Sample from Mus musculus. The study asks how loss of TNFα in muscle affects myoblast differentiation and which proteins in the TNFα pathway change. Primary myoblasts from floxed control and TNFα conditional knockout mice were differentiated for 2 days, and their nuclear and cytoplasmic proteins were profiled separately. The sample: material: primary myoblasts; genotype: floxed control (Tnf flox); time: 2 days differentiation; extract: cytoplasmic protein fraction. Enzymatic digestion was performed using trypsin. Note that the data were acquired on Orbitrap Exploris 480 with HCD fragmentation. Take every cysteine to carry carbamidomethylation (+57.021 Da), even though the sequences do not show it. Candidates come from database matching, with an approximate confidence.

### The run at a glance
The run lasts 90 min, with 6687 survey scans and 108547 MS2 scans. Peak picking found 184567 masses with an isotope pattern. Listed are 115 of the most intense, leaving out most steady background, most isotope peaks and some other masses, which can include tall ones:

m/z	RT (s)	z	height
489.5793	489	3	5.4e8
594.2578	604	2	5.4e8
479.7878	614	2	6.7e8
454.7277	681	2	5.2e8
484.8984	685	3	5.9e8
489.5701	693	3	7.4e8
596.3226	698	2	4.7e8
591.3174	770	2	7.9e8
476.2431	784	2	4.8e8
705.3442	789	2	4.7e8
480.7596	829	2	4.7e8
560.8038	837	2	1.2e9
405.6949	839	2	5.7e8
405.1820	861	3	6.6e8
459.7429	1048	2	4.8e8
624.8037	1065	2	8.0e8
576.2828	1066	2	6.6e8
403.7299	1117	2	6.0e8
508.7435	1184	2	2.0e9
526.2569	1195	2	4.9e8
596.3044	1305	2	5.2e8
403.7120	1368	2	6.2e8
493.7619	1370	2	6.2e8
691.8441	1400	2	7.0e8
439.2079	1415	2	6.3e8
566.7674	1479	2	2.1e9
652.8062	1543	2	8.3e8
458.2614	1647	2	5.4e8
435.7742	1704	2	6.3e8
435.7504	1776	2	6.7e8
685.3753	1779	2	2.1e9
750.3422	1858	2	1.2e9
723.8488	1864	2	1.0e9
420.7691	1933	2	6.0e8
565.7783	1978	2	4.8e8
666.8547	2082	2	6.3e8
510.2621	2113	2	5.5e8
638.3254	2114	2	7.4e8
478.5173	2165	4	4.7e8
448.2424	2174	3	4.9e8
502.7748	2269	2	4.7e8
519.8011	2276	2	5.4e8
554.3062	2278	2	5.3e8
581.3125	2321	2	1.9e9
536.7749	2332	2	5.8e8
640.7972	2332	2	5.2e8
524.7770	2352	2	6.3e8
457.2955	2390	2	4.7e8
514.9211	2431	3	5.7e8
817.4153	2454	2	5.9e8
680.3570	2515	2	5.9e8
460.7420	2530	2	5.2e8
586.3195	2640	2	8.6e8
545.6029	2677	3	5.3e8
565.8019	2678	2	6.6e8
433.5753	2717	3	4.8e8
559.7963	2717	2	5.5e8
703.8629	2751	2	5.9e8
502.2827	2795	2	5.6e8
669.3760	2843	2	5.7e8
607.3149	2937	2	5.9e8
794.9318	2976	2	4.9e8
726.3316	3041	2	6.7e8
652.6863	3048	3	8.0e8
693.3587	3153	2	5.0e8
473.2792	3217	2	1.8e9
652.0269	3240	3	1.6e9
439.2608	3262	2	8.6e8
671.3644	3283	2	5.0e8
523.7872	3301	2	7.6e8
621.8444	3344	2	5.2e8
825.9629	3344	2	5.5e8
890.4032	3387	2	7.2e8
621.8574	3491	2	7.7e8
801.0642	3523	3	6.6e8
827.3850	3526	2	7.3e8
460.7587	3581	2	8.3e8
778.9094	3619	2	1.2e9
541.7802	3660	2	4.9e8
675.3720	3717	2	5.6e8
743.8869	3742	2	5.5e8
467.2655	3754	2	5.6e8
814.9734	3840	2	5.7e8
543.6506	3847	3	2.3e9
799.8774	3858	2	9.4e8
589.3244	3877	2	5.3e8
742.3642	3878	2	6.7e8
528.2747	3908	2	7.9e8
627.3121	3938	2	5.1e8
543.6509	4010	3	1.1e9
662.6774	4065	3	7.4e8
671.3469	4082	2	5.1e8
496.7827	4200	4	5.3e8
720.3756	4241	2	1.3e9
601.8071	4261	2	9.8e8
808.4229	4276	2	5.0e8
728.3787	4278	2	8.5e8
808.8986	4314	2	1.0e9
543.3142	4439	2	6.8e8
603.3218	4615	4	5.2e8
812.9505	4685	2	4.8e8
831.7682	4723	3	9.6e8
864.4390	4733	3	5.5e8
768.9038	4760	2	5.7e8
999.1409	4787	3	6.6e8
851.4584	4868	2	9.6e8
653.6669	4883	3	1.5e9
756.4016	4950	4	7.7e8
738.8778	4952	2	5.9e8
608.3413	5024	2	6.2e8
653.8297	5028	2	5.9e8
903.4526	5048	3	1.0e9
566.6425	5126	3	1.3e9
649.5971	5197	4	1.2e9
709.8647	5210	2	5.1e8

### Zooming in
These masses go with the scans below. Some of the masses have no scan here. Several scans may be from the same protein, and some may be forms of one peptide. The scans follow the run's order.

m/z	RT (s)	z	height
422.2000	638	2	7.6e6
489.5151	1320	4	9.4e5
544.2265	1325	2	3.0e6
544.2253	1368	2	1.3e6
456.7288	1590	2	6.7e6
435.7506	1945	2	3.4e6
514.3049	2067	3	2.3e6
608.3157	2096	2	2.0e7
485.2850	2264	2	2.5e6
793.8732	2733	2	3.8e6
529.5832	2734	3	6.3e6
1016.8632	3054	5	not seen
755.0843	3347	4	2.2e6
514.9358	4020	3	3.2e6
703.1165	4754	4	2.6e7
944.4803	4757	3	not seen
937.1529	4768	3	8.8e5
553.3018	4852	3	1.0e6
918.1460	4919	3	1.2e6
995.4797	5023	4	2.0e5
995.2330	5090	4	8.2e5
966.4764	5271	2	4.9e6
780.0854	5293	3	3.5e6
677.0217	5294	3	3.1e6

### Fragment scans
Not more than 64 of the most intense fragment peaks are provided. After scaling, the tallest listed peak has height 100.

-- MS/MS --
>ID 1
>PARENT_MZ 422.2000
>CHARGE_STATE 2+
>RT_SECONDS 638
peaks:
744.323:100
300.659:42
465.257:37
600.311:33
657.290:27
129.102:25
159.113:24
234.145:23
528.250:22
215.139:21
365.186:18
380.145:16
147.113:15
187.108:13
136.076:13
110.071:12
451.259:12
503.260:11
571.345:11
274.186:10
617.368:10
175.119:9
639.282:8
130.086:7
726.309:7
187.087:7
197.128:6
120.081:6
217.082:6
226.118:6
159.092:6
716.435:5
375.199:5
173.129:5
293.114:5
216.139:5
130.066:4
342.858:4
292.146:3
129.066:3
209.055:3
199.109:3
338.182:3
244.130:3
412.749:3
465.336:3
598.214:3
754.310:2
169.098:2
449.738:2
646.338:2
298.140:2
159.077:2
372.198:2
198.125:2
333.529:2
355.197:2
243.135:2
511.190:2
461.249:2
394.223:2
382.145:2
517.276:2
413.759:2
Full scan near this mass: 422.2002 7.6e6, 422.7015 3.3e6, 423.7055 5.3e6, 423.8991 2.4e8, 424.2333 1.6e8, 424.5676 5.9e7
Annotation: none made
Top hit: unidentified

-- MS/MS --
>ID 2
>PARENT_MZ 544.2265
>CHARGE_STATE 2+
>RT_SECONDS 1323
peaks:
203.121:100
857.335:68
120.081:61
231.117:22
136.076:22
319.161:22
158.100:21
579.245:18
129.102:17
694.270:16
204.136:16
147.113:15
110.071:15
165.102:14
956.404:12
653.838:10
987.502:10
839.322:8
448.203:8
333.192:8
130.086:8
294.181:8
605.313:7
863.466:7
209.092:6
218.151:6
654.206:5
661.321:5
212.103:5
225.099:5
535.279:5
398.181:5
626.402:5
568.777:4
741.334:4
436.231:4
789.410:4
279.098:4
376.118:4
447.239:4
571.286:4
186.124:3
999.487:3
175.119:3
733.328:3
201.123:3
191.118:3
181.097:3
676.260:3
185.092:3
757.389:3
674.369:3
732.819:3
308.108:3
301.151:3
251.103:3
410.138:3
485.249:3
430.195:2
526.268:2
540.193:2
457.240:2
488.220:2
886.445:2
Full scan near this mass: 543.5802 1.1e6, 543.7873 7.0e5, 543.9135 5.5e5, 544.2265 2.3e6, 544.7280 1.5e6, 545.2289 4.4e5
Annotation: 147.113 is y1 +K | 204.136 is y2 +G | 319.161 is y3 +N[Deamidated] | 448.203 is y4 +E | 579.245 is y5 +M | 694.270 is y6 +D | 857.335 is y7 +Y | 956.404 is y8 +V | 231.117 is b2 +MV | 129.102 is y1-H2O | 130.086 is y1-NH3 | 186.124 is y2-H2O | 301.151 is y3-H2O | 430.195 is y4-H2O | 676.260 is y6-H2O | 839.322 is y7-H2O | 203.121 is a2 | 251.103 is internal-YD-CO | 279.098 is internal-YD | 376.118 is internal-DME | 410.138 is internal-YDM | 136.076 is Y immonium
Top hit: MVYDMEN[Deamidated]GK
Confidence: 99%
Also possible: none

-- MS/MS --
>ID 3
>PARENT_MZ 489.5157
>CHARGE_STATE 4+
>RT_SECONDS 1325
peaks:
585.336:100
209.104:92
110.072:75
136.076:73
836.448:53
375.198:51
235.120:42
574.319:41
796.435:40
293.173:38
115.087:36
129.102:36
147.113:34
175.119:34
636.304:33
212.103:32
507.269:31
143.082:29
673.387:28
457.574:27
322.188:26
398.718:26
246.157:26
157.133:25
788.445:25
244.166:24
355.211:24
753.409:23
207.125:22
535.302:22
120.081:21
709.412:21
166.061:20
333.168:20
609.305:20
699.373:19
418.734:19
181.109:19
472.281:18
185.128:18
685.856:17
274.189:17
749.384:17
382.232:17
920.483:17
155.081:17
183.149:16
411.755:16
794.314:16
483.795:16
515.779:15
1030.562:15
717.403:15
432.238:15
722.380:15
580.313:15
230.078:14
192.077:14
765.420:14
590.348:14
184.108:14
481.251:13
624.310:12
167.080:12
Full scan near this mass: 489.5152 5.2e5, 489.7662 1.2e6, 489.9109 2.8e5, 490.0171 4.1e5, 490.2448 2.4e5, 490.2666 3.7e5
Annotation: 175.119 is y1 +R | 246.157 is y2 +A | 375.198 is y3 +E | 585.336 is y5 +PI | 293.173 is y5^2 | 699.373 is y6 +N | 796.435 is y7 +P | 398.718 is y7^2 | 1030.562 is y9 +PH | 515.779 is y9^2 | 753.409 is y14^2 | 209.104 is b2 +AH | 322.188 is b3 +L | 507.269 is b5 +QG | 717.403 is b7 +PL | 788.445 is b8 +A | 580.313 is b11^2 +HPH | 685.856 is b13^2 +PN | 457.574 is b13^3 | 432.238 is b4-H2O | 181.109 is a2 | 155.081 is internal-GP | 157.133 is internal-LA-CO | 184.108 is internal-PN-CO | 185.128 is internal-LA | 207.125 is internal-HP-CO | 212.103 is internal-PN | 235.120 is internal-HP | 110.072 is H immonium
Top hit: AHLQGPLAHPHPNPIEAR
Confidence: 99%
Also possible: none

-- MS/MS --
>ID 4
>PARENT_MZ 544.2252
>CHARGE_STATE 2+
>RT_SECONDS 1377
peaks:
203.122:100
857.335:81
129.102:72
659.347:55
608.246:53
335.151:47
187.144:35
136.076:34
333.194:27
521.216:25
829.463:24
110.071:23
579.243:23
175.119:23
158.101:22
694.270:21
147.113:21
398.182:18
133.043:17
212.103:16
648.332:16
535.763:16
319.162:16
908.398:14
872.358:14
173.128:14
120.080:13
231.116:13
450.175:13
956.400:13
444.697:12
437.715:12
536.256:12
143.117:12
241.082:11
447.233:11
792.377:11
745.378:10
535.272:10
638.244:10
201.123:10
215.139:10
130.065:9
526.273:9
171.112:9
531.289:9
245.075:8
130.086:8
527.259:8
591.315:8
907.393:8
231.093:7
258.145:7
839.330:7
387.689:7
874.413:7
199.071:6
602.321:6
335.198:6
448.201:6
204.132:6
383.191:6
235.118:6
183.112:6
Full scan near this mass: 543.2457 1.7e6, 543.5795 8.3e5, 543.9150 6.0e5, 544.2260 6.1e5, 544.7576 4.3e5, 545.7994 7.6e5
Same precursor as scan 2. The peaks in common include scan 2's y1, y2, y3, y4, y5, y6, y7 and y8.
Annotation: 147.113 is y1 +K | 204.132 is y2 +G | 319.162 is y3 +N[Deamidated] | 448.201 is y4 +E | 579.243 is y5 +M | 694.270 is y6 +D | 857.335 is y7 +Y | 956.400 is y8 +V | 231.116 is b2 +MV | 129.102 is y1-H2O | 130.086 is y1-NH3 | 839.330 is y7-H2O | 203.122 is a2 | 136.076 is Y immonium
Top hit: MVYDMEN[Deamidated]GK
Confidence: 98%
Also possible: none

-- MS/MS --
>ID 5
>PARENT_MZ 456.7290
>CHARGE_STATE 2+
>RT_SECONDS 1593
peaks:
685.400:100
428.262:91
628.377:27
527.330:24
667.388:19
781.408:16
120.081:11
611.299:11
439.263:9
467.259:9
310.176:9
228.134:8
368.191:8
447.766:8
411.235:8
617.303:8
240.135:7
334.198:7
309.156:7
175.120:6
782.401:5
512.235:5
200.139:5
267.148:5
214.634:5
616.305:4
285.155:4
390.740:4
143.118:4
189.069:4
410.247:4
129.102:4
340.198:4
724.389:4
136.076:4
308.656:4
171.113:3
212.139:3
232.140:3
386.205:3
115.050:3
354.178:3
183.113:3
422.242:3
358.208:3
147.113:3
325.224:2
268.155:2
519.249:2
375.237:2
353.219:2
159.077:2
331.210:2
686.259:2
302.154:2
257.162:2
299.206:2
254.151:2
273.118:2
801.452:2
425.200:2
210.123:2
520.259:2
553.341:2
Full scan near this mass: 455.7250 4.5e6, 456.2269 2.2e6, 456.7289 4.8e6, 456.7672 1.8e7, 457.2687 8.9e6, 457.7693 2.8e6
Annotation: 147.113 is y1 +K | 310.176 is y2 +Y | 425.200 is y3 +D | 512.235 is y4 +S | 611.299 is y5 +V | 724.389 is y6 +I | 781.408 is y7 +G | 189.069 is b2 +MG | 302.154 is b3 +I | 129.102 is y1-H2O | 354.178 is y6-NH3^2 | 136.076 is Y immonium
Top hit: MGIVSDYK
Confidence: 90%
Also possible: none

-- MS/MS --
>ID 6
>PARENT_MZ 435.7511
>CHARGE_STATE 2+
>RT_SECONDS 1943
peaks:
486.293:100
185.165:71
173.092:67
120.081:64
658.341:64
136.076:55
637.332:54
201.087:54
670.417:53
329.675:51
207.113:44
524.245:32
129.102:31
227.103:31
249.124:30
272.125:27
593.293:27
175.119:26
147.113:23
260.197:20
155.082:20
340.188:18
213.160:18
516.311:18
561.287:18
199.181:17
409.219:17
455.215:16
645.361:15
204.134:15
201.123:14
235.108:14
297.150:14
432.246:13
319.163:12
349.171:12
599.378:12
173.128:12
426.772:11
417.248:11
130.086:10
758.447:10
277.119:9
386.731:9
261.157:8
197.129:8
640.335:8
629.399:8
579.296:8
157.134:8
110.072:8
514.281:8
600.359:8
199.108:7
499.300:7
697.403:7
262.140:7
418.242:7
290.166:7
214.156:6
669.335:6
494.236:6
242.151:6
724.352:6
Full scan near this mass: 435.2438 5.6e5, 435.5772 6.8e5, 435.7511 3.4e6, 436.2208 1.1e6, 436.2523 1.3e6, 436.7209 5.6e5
Annotation: 147.113 is y1 +K | 260.197 is y2 +L | 486.293 is y4 +PE | 599.378 is y5 +I | 670.417 is y6 +A | 201.087 is b2 +AE | 272.125 is b3 +A | 129.102 is y1-H2O | 130.086 is y1-NH3 | 593.293 is b6-H2O | 173.092 is a2 | 340.188 is internal-IPE
Top hit: AEAIPELK
Confidence: 98%
Also possible: none

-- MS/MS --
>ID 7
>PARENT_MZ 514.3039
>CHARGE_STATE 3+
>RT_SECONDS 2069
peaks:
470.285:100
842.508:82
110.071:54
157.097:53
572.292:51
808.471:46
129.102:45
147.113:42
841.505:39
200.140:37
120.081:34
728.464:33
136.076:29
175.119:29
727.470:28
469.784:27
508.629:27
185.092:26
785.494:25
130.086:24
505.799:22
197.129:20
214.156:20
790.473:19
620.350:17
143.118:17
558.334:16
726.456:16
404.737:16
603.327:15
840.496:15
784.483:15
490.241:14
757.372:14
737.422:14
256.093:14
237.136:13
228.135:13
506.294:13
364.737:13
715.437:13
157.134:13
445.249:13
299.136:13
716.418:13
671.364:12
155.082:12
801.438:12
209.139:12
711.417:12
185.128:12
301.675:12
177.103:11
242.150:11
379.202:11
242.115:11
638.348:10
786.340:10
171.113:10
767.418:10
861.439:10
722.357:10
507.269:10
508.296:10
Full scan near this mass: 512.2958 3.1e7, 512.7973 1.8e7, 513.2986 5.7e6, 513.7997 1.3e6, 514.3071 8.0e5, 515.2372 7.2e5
Annotation: 147.113 is y1 +K | 711.417 is y6 | 808.471 is y7 +P | 404.737 is y7^2 | 242.150 is b2 +QL | 379.202 is b3 +H | 507.269 is b4 +Q | 620.350 is b5 +L | 129.102 is y1-H2O | 130.086 is y1-NH3 | 490.241 is b4-NH3 | 603.327 is b5-NH3 | 301.675 is b5-H2O^2 | 716.418 is b6-NH3 | 214.156 is a2 | 508.296 is precursor-H2O^3 | 508.629 is precursor-NH3^3 | 110.071 is H immonium
Top hit: QLHQLLPSHVLQK
Confidence: 99%
Also possible: none

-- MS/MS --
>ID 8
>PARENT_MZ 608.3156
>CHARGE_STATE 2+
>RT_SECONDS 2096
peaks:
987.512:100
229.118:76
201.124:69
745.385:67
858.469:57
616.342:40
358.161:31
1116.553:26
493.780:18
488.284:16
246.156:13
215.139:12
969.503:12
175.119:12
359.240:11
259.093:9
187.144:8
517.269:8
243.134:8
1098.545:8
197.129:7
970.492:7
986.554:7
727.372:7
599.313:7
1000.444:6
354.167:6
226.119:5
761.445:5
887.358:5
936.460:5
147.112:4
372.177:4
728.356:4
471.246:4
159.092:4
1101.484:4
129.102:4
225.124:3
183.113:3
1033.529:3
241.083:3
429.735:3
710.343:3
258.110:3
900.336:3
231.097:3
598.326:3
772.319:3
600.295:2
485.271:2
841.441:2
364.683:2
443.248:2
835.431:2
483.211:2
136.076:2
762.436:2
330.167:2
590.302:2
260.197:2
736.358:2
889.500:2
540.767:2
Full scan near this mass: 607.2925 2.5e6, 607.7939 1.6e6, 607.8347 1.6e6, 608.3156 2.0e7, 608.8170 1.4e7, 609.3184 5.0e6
Annotation: 175.119 is y1 +R | 246.156 is y2 +A | 359.240 is y3 +L | 488.284 is y4 +E | 616.342 is y5 +Q | 745.385 is y6 +E | 858.469 is y7 +L | 429.735 is y7^2 | 987.512 is y8 +E | 1116.553 is y9 +E | 229.118 is b2 +VE | 358.161 is b3 +E | 471.246 is b4 +L | 598.326 is y5-H2O | 727.372 is y6-H2O | 364.683 is y6-NH3^2 | 841.441 is y7-NH3 | 969.503 is y8-H2O | 1098.545 is y9-H2O | 710.343 is b6-H2O | 201.124 is a2 | 330.167 is a3 | 443.248 is a4 | 599.313 is precursor-H2O^2 | 215.139 is internal-EL-CO | 225.124 is internal-EL-H2O | 231.097 is internal-EE-CO | 241.083 is internal-EE-H2O | 243.134 is internal-EL | 258.110 is internal-EQ | 259.093 is internal-EE | 354.167 is internal-EEL-H2O | 372.177 is internal-EEL
Top hit: VEELEQELAR
Confidence: 99%
Also possible: none

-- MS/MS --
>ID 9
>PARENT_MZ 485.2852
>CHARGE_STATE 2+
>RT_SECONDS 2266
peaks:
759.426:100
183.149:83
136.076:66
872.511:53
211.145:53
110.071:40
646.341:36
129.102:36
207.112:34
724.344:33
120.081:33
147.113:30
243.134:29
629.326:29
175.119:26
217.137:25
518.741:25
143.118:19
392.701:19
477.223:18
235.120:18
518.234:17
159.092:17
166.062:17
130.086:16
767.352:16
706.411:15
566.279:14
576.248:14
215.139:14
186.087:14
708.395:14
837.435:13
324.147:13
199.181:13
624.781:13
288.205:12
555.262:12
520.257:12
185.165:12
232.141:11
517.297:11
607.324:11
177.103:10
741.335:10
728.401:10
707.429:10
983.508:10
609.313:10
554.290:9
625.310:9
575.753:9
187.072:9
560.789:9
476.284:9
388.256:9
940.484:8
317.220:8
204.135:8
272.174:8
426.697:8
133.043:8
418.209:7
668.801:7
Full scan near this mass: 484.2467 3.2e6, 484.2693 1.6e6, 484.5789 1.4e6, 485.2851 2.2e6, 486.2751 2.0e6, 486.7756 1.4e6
Annotation: 147.113 is y1 +K | 317.220 is y3 +GL | 388.256 is y4 +A | 517.297 is y5 +E | 646.341 is y6 +E | 759.426 is y7 +I | 872.511 is y8 +L | 211.145 is b2 +PL | 129.102 is y1-H2O | 130.086 is y1-NH3 | 183.149 is a2 | 476.284 is precursor-H2O^2
Top hit: PLIEEAGLK
Confidence: 99%
Also possible: none

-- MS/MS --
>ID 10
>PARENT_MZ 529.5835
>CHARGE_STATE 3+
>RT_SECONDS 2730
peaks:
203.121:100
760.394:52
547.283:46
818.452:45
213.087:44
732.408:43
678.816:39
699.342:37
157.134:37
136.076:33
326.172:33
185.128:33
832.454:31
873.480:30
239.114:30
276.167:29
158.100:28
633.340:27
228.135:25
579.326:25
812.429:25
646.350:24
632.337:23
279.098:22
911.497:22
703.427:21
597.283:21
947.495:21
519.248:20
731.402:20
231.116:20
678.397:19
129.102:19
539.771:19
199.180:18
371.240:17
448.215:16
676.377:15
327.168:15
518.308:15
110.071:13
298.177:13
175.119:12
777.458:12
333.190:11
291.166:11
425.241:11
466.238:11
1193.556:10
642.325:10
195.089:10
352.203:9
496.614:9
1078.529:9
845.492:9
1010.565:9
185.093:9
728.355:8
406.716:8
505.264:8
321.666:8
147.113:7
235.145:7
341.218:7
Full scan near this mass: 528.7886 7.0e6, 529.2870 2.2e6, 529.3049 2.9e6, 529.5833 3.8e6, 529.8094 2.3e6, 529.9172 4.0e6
Relative to scan 2, this peptide measures about 499.29 Da heavier. Shared peaks include that scan's b2. Moved by the same mass: that scan's y2 to 703.427 (y6 here), y3 to 818.452 (y7 here), y4 to 947.495 (y8 here), y5 to 1078.529 (y9 here), y6 to 1193.556 (y10 here).
Annotation: 175.119 is y1 +R | 371.240 is y3 +PV | 518.308 is y4 +F | 703.427 is y6 +GK | 818.452 is y7 +N[Deamidated] | 947.495 is y8 +E | 1078.529 is y9 +M | 539.771 is y9^2 | 1193.556 is y10 +D | 597.283 is y10^2 | 678.816 is y11^2 +Y | 728.355 is y12^2 +V | 231.116 is b2 +MV | 203.121 is a2 | 333.190 is internal-GKF | 136.076 is Y immonium
Top hit: MVYDMEN[Deamidated]GKFPVR
Confidence: 99%
Also possible: none

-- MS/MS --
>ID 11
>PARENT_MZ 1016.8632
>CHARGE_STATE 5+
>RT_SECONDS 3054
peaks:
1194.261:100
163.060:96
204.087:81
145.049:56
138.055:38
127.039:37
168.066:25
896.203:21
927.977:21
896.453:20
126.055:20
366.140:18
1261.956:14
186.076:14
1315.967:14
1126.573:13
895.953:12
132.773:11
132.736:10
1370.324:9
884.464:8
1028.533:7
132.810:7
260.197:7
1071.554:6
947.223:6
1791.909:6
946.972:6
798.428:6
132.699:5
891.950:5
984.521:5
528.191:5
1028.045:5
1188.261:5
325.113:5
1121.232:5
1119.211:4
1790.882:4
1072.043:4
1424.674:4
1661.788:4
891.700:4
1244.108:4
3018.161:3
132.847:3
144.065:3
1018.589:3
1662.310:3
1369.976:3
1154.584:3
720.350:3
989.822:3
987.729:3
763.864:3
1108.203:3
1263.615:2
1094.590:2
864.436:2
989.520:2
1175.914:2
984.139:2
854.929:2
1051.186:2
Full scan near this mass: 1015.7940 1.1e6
Annotation: 260.197 is y2 +LK | 989.520 is y8 | 884.464 is y16^2 | 927.977 is y17^2 +S | 984.521 is y18^2 +I | 1028.045 is y19^2 +S | 1071.554 is y20^2 +S | 1244.108 is y23^2 +GCQ | 1051.186 is y29^3 | 1126.573 is y21-H2O^2 | 138.055 is ox HexNAc fragment | 144.065 is ox HexNAc fragment | 168.066 is ox HexNAc-2H2O | 186.076 is ox HexNAc-H2O | 204.087 is ox HexNAc | 366.140 is ox HexHexNAc | 528.191 is ox Hex2HexNAc | 895.953 is Y1^4 | 1194.261 is Y1^3 | 1261.956 is Y2^3 | 1315.967 is Y3^3 | 1790.882 is Y1^2 | 896.203 is Y1^4 isotope | 896.453 is Y1^4 2nd isotope
Top hit: LLN[Glycan:HexNAc2Hex8]ATHQIGCQSSISGDTGVIHVVEKEEDLK
Confidence: 90%
Also possible: none

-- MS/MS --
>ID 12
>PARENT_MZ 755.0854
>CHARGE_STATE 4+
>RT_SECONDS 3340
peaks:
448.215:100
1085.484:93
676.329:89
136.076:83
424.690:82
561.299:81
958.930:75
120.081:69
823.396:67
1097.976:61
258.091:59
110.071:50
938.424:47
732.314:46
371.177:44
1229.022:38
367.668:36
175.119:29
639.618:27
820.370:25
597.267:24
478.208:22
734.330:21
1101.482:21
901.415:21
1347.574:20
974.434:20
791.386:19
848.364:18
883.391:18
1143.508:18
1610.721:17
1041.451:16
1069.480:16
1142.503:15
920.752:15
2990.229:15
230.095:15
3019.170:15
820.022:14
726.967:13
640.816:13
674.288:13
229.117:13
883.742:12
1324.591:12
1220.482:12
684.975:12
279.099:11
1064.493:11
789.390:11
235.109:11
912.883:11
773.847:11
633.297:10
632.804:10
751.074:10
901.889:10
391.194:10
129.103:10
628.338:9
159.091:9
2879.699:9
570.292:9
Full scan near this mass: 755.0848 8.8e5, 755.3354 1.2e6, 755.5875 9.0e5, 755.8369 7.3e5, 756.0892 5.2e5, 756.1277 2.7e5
Annotation: 175.119 is y1 +R | 391.194 is y3 +TD | 448.215 is y4 +G | 561.299 is y5 +L | 676.329 is y6 +D | 823.396 is y7 +F | 938.424 is y8 +D | 1101.482 is y9 +Y | 1085.484 is y18^2 | 1142.503 is y19^2 +N | 920.752 is y23^3 | 258.091 is b2 +PC | 371.177 is b3 +I | 597.267 is b5 +PE | 734.330 is b6 +H | 367.668 is b6^2 | 848.364 is b7 +N | 424.690 is b7^2 | 632.804 is b10^2 +PYR | 901.415 is b15^2 | 958.930 is b16^2 +D | 639.618 is b16^3 | 1097.976 is b18^2 +YD | 732.314 is b18^3 | 1229.022 is b20^2 +FD | 230.095 is a2 | 229.117 is internal-DL | 279.099 is internal-YD | 478.208 is internal-PEHN | 110.071 is H immonium | 120.081 is F immonium | 136.076 is Y immonium
Top hit: PCIPEHNPYRPGYGYDYDFDLGTDR
Confidence: 99%
Also possible: none

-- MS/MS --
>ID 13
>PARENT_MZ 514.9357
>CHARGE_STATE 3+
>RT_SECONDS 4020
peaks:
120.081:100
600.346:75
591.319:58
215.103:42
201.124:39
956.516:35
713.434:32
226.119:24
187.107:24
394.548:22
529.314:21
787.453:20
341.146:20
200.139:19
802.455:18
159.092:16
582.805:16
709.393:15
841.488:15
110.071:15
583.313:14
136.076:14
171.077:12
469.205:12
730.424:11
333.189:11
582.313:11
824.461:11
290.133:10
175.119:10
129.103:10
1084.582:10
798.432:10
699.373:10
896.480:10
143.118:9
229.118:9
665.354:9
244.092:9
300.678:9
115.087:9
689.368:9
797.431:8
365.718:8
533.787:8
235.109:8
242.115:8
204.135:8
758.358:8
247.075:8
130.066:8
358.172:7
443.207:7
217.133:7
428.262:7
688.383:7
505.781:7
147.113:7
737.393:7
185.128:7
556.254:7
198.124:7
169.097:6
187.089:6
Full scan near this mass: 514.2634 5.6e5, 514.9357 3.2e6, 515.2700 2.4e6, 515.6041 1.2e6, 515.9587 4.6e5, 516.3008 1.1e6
Annotation: 175.119 is y1 +R | 333.189 is y3 +TG | 529.314 is y5 +T[Dehydrated]L | 600.346 is y6 +A | 300.678 is y6^2 | 713.434 is y7 +L | 841.488 is y8 +Q | 956.516 is y9 +D | 1084.582 is y10 +Q | 591.319 is y11^2 +P | 394.548 is y11^3 | 215.103 is b2 +VD | 428.262 is y4-H2O | 583.313 is y6-NH3 | 824.461 is y8-NH3 | 533.787 is y10-H2O^2 | 582.313 is y11-H2O^2 | 582.805 is y11-NH3^2 | 187.107 is a2 | 185.128 is internal-LA | 198.124 is internal-PQ-CO | 226.119 is internal-PQ | 244.092 is internal-QD | 341.146 is internal-PQD | 469.205 is internal-PQDQ | 120.081 is F immonium
Top hit: VDFPQDQLAT[Dehydrated]LTGR
Confidence: 60%
Also possible: VDFPQDQLATLT[Dehydrated]GR (confidence 20%); none of these (confidence 20%)
The fragments leave the site open.

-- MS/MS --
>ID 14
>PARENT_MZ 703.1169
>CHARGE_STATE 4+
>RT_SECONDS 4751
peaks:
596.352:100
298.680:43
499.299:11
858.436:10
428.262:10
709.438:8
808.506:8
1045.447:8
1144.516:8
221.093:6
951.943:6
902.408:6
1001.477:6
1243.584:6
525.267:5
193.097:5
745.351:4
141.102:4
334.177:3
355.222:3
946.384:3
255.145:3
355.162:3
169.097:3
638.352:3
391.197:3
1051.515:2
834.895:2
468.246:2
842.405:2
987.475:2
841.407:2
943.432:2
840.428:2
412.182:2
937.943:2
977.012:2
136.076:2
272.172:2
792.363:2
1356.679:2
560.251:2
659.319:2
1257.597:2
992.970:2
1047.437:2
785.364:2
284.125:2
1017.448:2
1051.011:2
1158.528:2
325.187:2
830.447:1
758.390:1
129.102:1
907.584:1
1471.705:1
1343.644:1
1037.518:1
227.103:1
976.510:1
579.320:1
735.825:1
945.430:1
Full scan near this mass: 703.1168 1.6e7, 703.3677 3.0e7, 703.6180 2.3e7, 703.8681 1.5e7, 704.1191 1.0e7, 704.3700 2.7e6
Annotation: 272.172 is y2 +PR | 428.262 is y4 +GV | 499.299 is y5 +A | 596.352 is y6 +P | 298.680 is y6^2 | 709.438 is y7 +I | 355.222 is y7^2 | 808.506 is y8 +V | 976.510 is y18^2 | 221.093 is b2 +GY | 334.177 is b3 +L | 391.197 is b4 +G | 745.351 is b7 +PEQ | 858.436 is b8 +L | 1343.644 is b12 | 902.408 is b16^2 | 951.943 is b17^2 +V | 1001.477 is b18^2 +V | 1051.011 is b19^2 +V | 255.145 is y2-NH3 | 840.428 is b8-H2O | 841.407 is b8-NH3 | 943.432 is b17-NH3^2 | 992.970 is b18-NH3^2 | 193.097 is a2 | 830.447 is a8 | 141.102 is internal-PA-CO | 169.097 is internal-PA | 227.103 is internal-PE | 284.125 is internal-GPE | 325.187 is internal-PAGV | 355.162 is internal-PEQ | 412.182 is internal-GPEQ | 468.246 is internal-PEQL | 136.076 is Y immonium | 842.405 is b8-NH3 isotope | 977.012 is y18^2 isotope | 1051.515 is b19^2 isotope
Top hit: GYLGPEQLPDCLKGCDVVVIPAGVPR
Confidence: 99%
Also possible: none

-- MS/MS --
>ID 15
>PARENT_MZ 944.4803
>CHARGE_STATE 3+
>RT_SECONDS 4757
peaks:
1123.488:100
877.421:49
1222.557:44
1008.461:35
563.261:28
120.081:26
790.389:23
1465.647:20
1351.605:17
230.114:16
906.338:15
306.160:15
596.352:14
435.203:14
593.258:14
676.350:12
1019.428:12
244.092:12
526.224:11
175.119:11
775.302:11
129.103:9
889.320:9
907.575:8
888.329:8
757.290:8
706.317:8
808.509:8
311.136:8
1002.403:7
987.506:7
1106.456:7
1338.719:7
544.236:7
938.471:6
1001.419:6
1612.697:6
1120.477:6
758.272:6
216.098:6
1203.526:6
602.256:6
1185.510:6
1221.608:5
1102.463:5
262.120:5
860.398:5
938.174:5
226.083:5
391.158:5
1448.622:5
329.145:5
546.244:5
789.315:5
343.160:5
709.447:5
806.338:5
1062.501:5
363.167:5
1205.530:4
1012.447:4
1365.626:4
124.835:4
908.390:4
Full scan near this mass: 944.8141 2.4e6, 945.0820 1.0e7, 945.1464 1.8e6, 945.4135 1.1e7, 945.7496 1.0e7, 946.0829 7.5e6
Annotation: 175.119 is y1 +R | 596.352 is y6 | 709.447 is y7 +I | 808.509 is y8 +V | 907.575 is y9 +V | 1338.719 is y13 | 987.506 is y18^2 | 1365.626 is b12 | 1012.447 is b18^2 | 938.471 is precursor-H2O^3
Top hit: GYLGPEQLPDCLKGCDVVVIPAGVPR, carrying a sodium ion in place of a proton (+21.982 Da) at an undetermined site
Confidence: 40%
Also possible: none of these (confidence 60%)

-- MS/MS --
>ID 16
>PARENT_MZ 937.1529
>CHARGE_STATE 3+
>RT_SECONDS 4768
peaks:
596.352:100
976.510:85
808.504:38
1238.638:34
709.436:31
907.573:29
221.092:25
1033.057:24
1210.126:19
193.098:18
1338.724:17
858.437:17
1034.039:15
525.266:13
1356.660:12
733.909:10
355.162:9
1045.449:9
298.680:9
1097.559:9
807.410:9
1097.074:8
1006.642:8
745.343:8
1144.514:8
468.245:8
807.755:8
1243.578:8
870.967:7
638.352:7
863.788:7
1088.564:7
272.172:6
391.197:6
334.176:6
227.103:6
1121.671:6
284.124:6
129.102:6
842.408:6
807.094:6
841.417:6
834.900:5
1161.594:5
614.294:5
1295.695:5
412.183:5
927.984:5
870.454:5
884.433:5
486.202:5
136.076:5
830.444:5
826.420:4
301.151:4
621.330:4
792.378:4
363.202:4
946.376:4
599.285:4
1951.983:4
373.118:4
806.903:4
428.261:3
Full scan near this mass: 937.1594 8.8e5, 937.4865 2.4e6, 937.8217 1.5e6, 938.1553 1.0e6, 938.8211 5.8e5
The same neutral mass as scan 14, at another charge and at about the same time. Recurring here: scan 14's b8, y2, y4, y6, y6^2, y7, y8 and y18^2.
Annotation: 272.172 is y2 +PR | 428.261 is y4 +GV | 596.352 is y6 +PA | 298.680 is y6^2 | 709.436 is y7 +I | 808.504 is y8 +V | 907.573 is y9 +V | 1006.642 is y10 +V | 1121.671 is y11 +D | 1338.724 is y13 +GC | 733.909 is y14^2 +K | 927.984 is y17^2 +DCL | 976.510 is y18^2 +P | 1033.057 is y19^2 +L | 1097.074 is y20^2 +Q | 1161.594 is y21^2 +E | 1210.126 is y22^2 +P | 1238.638 is y23^2 +G | 863.788 is y24^3 +L | 221.092 is b2 +GY | 334.176 is b3 +L | 391.197 is b4 +G | 858.437 is b8 | 1088.564 is y20-NH3^2 | 599.285 is b6-H2O | 841.417 is b8-NH3 | 193.098 is a2 | 363.202 is a4 | 830.444 is a8 | 227.103 is internal-PE | 284.124 is internal-GPE | 355.162 is internal-PEQ | 373.118 is internal-PDC | 412.183 is internal-GPEQ | 468.245 is internal-PEQL | 486.202 is internal-LPDC | 614.294 is internal-PDCLK | 136.076 is Y immonium
Top hit: GYLGPEQLPDCLKGCDVVVIPAGVPR
Confidence: 99%
Also possible: none

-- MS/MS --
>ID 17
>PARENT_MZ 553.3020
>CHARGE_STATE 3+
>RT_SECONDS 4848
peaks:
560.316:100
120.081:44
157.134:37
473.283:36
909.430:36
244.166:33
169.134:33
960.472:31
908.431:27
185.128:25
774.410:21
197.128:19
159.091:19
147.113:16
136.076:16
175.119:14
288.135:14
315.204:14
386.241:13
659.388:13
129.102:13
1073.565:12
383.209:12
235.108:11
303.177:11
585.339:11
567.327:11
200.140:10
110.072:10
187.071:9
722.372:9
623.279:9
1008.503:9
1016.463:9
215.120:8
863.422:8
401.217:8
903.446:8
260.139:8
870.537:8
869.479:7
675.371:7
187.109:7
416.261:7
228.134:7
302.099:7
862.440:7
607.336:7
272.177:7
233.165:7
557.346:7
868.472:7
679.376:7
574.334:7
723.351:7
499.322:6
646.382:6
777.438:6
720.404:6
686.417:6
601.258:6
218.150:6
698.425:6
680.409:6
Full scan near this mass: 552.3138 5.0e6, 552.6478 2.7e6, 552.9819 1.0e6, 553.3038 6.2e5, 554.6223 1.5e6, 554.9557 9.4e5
Annotation: 175.119 is y1 +R | 303.177 is y2 +Q | 416.261 is y3 +L | 473.283 is y4 +G | 560.316 is y5 +S | 659.388 is y6 +V | 774.410 is y7 +D | 903.446 is y8 +E | 960.472 is y9 +G | 1073.565 is y10 +I | 185.128 is b2 +AL | 585.339 is b5 +ITW | 698.425 is b6 +I | 567.327 is b5-H2O | 680.409 is b6-H2O | 157.134 is a2 | 557.346 is a5 | 187.071 is internal-GE | 187.109 is internal-VS | 260.139 is internal-TW-CO | 288.135 is internal-TW | 302.099 is internal-GED | 383.209 is internal-ITW-H2O | 401.217 is internal-ITW | 159.091 is W immonium
Top hit: ALITWIGEDVSGLQR
Confidence: 99%
Also possible: none

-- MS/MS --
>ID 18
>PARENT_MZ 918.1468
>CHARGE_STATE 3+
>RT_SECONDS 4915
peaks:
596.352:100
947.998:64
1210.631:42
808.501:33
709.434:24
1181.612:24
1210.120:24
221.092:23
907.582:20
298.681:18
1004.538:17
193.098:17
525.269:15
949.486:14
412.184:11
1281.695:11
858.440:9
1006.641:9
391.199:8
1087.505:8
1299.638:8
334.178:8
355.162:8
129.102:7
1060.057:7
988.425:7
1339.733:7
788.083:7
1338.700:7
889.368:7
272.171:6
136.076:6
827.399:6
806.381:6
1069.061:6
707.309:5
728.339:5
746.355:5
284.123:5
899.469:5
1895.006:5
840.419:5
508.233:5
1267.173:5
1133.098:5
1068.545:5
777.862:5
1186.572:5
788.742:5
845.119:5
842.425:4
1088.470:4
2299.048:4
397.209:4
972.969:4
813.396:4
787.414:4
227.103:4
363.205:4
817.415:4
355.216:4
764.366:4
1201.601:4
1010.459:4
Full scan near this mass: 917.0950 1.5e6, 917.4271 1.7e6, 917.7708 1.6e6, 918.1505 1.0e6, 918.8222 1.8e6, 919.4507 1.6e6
Against scan 16, the neutral mass is about 57.02 Da lighter. Recurring here: that scan's y6, y6^2, y7, y8, y9, y10, y13 and y22^2. Moved by the same mass: scan 16's b4 to 334.178 (b3 here).
Annotation: 272.171 is y2 +PR | 596.352 is y6 | 298.681 is y6^2 | 709.434 is y7 +I | 355.216 is y7^2 | 808.501 is y8 +V | 907.582 is y9 +V | 1006.641 is y10 +V | 1281.695 is y12 +CD | 1338.700 is y13 +G | 1210.120 is y22^2 | 334.178 is b3 +YLG | 972.969 is b17^2 | 1201.601 is y22-NH3^2 | 284.123 is internal-GPE | 355.162 is internal-PEQ | 397.209 is internal-LGPE | 412.184 is internal-GPEQ | 136.076 is Y immonium | 1210.631 is y22^2 isotope
Top hit: YLGPEQLPDCLKGCDVVVIPAGVPR
Confidence: 90%
Also possible: none

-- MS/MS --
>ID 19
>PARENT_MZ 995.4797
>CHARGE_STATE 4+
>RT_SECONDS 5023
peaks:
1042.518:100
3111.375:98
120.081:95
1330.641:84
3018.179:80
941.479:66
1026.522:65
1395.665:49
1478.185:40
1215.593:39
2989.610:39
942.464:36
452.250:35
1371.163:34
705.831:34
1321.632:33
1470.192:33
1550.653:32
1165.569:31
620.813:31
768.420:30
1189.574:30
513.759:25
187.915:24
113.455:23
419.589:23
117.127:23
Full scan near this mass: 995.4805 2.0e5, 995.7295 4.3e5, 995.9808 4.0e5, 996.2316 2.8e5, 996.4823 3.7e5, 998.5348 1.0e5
Annotation: 452.250 is y4 | 941.479 is y8 | 1042.518 is y9 +T | 1189.574 is y10 +F | 1550.653 is y13 +N[Deamidated]DM | 1371.163 is y23^2 | 768.420 is b7 | 1026.522 is b10 +GSN | 513.759 is b10^2 | 705.831 is b14^2 | 1165.569 is b21^2 | 1395.665 is b25^2 | 1321.632 is b24-NH3^2 | 120.081 is F immonium
Top hit: KKPDLADGSNPDGDLLQEHWLVN[Deamidated]DMFTFENVGFTK
Confidence: 70%
Also possible: none of these (confidence 30%)

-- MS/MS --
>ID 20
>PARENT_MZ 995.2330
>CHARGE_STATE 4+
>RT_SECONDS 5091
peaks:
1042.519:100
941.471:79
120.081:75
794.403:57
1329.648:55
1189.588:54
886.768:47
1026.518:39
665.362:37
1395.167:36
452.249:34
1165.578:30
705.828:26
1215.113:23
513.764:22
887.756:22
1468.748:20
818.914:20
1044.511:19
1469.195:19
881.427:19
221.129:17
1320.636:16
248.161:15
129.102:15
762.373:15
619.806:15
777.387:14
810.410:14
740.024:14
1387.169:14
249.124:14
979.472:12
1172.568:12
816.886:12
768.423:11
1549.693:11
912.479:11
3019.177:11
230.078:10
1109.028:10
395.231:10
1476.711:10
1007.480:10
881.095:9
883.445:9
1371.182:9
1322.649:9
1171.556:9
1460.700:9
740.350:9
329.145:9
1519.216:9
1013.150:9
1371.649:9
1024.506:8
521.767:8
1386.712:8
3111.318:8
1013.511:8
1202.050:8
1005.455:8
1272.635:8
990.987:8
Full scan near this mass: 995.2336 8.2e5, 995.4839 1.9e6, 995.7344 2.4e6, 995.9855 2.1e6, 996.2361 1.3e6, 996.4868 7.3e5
Annotation: 248.161 is y2 +TK | 395.231 is y3 +F | 452.249 is y4 +G | 665.362 is y6 +NV | 794.403 is y7 +E | 941.471 is y8 +F | 1042.519 is y9 +T | 521.767 is y9^2 | 1189.588 is y10 +F | 1320.636 is y11 +M | 1549.693 is y13 +ND | 881.427 is y15^2 +LV | 1171.556 is y19^2 | 1476.711 is y25^2 | 129.102 is b2^2 +KK | 768.423 is b7 | 912.479 is b9 +GS | 1026.518 is b10 +N | 513.764 is b10^2 | 619.806 is b12^2 +PD | 705.828 is b14^2 +GD | 762.373 is b15^2 +L | 818.914 is b16^2 +L | 1109.028 is b20^2 | 1165.578 is b21^2 +L | 777.387 is b21^3 | 1215.113 is b22^2 +V | 810.410 is b22^3 | 1329.648 is b24^2 +ND | 886.768 is b24^3 | 1395.167 is b25^2 +M | 979.472 is b26^3 +F | 1519.216 is b27^2 +T | 1013.150 is b27^3 | 1024.506 is y9-H2O | 1172.568 is y10-NH3 | 1007.480 is b19-NH3^2 | 990.987 is precursor-NH3^4 | 221.129 is internal-FT-CO | 230.078 is internal-ND | 249.124 is internal-FT | 329.145 is internal-VND | 120.081 is F immonium
Top hit: KKPDLADGSNPDGDLLQEHWLVNDMFTFENVGFTK
Confidence: 99%
Also possible: none

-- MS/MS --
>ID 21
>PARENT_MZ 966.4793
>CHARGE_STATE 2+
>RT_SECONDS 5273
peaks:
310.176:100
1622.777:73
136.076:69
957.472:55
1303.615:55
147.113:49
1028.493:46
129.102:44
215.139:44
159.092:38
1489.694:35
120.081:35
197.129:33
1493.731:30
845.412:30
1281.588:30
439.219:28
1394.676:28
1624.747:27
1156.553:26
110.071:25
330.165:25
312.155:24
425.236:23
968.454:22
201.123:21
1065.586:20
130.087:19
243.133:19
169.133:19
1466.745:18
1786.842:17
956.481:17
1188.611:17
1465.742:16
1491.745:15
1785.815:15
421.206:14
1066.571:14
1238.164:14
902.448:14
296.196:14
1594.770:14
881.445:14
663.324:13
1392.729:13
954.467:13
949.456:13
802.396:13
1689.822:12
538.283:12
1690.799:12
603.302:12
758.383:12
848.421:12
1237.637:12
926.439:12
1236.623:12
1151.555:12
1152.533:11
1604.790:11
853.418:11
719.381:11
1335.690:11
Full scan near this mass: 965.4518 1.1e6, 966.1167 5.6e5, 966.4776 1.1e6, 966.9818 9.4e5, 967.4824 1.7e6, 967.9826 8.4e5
Annotation: 147.113 is y1 +K | 310.176 is y2 +Y | 439.219 is y3 +E | 538.283 is y4 +V | 802.396 is y6 +E[Cation:Na]L | 1028.493 is y8 +PE | 1156.553 is y9 +Q | 1303.615 is y10 +F | 1489.694 is y11 +W | 1689.822 is y13 +SL | 845.412 is y13^2 | 243.133 is b2 +EI | 330.165 is b3 +S | 1281.588 is b10 | 1394.676 is b11 +L | 1493.731 is b12 +V | 1622.777 is b13 +E | 1785.815 is b14 +Y | 129.102 is y1-H2O | 130.087 is y1-NH3 | 421.206 is y3-H2O | 312.155 is b3-H2O | 425.236 is b4-H2O | 758.383 is b6-H2O | 215.139 is a2 | 1465.742 is a12 | 1594.770 is a13 | 957.472 is precursor-H2O^2 | 201.123 is internal-IS | 120.081 is F immonium | 136.076 is Y immonium | 159.092 is W immonium | 1466.745 is a12 isotope
Top hit: EISLWFQPEELVEYK plus a sodium ion in place of a proton (+21.982 Da), site not determined
Confidence: 90%
Also possible: none

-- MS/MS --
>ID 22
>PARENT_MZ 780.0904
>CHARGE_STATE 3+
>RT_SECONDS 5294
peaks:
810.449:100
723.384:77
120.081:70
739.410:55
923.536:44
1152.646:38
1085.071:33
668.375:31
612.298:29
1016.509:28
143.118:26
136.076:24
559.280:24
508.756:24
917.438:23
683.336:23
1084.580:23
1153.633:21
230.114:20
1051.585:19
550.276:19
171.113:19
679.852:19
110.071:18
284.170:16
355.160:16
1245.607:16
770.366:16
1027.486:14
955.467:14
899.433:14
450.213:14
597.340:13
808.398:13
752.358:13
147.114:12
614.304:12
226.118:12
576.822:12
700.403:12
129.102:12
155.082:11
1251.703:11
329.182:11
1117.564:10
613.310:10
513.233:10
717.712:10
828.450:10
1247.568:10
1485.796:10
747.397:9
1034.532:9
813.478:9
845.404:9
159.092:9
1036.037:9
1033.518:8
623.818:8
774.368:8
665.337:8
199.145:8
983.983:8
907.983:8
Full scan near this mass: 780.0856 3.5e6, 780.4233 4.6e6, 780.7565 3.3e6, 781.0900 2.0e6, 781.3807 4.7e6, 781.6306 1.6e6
Annotation: 147.114 is y1 +K | 284.170 is y2 +H | 597.340 is y5 +EAL | 668.375 is y6 +A | 739.410 is y7 +A | 810.449 is y8 +A | 923.536 is y9 +L | 1051.585 is y10 +Q | 1152.646 is y11 +T | 576.822 is y11^2 | 1251.703 is y12 +V | 1485.796 is y14 +SF | 828.450 is y16^2 +VA | 1036.037 is y21^2 | 1084.580 is y22^2 +P | 723.384 is y22^3 | 171.113 is b2 +VA | 612.298 is b7 | 683.336 is b8 +A | 129.102 is y1-H2O | 665.337 is b8-H2O | 143.118 is a2 | 155.082 is internal-PG | 226.118 is internal-APG | 230.114 is internal-TQ | 329.182 is internal-VTQ | 355.160 is internal-PGAE | 513.233 is internal-PGAESA | 110.071 is H immonium | 120.081 is F immonium
Top hit: VAPGAESAVASFVTQLAAAEALHK
Confidence: 90%
Also possible: none

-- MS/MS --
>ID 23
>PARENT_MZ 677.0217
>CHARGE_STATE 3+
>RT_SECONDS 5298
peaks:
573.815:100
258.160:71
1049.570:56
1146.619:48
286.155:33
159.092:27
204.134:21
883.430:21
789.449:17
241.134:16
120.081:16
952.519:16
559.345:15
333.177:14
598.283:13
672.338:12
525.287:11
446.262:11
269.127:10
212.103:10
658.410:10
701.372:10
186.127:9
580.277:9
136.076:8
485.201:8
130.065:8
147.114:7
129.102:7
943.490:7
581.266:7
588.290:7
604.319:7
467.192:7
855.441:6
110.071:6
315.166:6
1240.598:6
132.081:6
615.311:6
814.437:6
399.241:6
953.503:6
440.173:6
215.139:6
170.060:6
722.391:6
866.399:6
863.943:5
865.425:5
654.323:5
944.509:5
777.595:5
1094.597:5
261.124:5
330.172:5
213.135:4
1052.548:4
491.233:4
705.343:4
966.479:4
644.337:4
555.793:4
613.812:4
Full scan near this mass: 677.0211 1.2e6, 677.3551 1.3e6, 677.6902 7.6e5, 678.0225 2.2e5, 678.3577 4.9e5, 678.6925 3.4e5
Annotation: 147.114 is y1 +K | 204.134 is y2 +G | 333.177 is y3 +E | 446.262 is y4 +L | 559.345 is y5 +L | 658.410 is y6 +V | 789.449 is y7 +M | 952.519 is y8 +Y | 1049.570 is y9 +P | 525.287 is y9^2 | 1146.619 is y10 +P | 573.815 is y10^2 | 286.155 is b2 +WV | 399.241 is b3 +L | 615.311 is b5 +TD | 672.338 is b6 +G | 883.430 is b8 +PN | 1240.598 is b11 +PPY | 129.102 is y1-H2O | 315.166 is y3-H2O | 863.943 is y16-NH3^2 | 654.323 is b6-H2O | 865.425 is b8-H2O | 866.399 is b8-NH3 | 258.160 is a2 | 644.337 is a6 | 855.441 is a8 | 212.103 is internal-PN | 215.139 is internal-LT | 261.124 is internal-PY | 269.127 is internal-GPN | 491.233 is internal-PYMV | 604.319 is internal-PYMVL | 701.372 is internal-PPYMVL | 136.076 is Y immonium | 159.092 is W immonium
Top hit: WVLTDGPNPPYMVLLEGK
Confidence: 99%
Also possible: none

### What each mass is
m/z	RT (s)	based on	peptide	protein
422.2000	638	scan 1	no label	-
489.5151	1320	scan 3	AHLQGPLAHPHPNPIEAR	Wdfy3
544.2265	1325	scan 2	MVYDMEN[Deamidated]GK	Ncstn
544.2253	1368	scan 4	MVYDMEN[Deamidated]GK	Ncstn
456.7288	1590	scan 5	MGIVSDYK	Uba5
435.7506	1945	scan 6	AEAIPELK	Mdh2
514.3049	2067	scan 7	QLHQLLPSHVLQK	Papola
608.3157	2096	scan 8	VEELEQELAR	Uba5
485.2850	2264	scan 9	PLIEEAGLK	Wdfy3
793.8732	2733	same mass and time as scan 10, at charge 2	MVYDMEN[Deamidated]GKFPVR	Ncstn
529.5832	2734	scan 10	MVYDMEN[Deamidated]GKFPVR	Ncstn
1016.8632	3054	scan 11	LLN[Glycan:HexNAc2Hex8]ATHQIGCQSSISGDTGVIHVVEKEEDLK	Ncstn
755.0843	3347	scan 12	PCIPEHNPYRPGYGYDYDFDLGTDR	Akap8
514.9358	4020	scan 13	VDFPQDQLAT[Dehydrated]LTGR (uncertain)	Mdh2, if the peptide is right
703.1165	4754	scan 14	GYLGPEQLPDCLKGCDVVVIPAGVPR	Mdh2
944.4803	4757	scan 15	GYLGPEQLPDCLKGCDVVVIPAGVPR + a sodium ion in place of a proton (+21.982 Da) (site open) (only a guess)	Mdh2, if the peptide is right
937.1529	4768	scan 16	GYLGPEQLPDCLKGCDVVVIPAGVPR	Mdh2
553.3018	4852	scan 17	ALITWIGEDVSGLQR	Cotl1
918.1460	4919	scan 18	YLGPEQLPDCLKGCDVVVIPAGVPR	Mdh2
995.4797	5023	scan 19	KKPDLADGSNPDGDLLQEHWLVN[Deamidated]DMFTFENVGFTK (uncertain)	Rabif, if the peptide is right
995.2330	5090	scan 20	KKPDLADGSNPDGDLLQEHWLVNDMFTFENVGFTK	Rabif
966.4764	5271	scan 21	EISLWFQPEELVEYK and a sodium ion in place of a proton (+21.982 Da), position not fixed by the fragments	Nme1
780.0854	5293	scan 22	VAPGAESAVASFVTQLAAAEALHK	Ncstn
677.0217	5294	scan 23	WVLTDGPNPPYMVLLEGK	Ncstn

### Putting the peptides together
- Scans 2, 4, 10, 11, 22 and 23: 5 peptides of Nicastrin (Ncstn, P57716). These scans cover residues 52-100, 290-313 and 342-354 of its 708 residues.
- Scans 3 and 9: 2 peptides of WD repeat and FYVE domain-containing protein 3 (Wdfy3, Q6VNB8). These scans cover residues 2237-2245 and 3340-3357 of its 3508 residues.
- Scans 5 and 8: 2 peptides of Ubiquitin-like modifier-activating enzyme 5 (Uba5, Q8VE47). These scans cover residues 12-21 and 60-67 of its 403 residues.
- Scans 6, 14, 16 and 18: 3 peptides of Malate dehydrogenase, mitochondrial (Mdh2, P08249). These scans cover residues 79-104 and 317-324 of its 338 residues. Scans 13 and 15 may belong here too.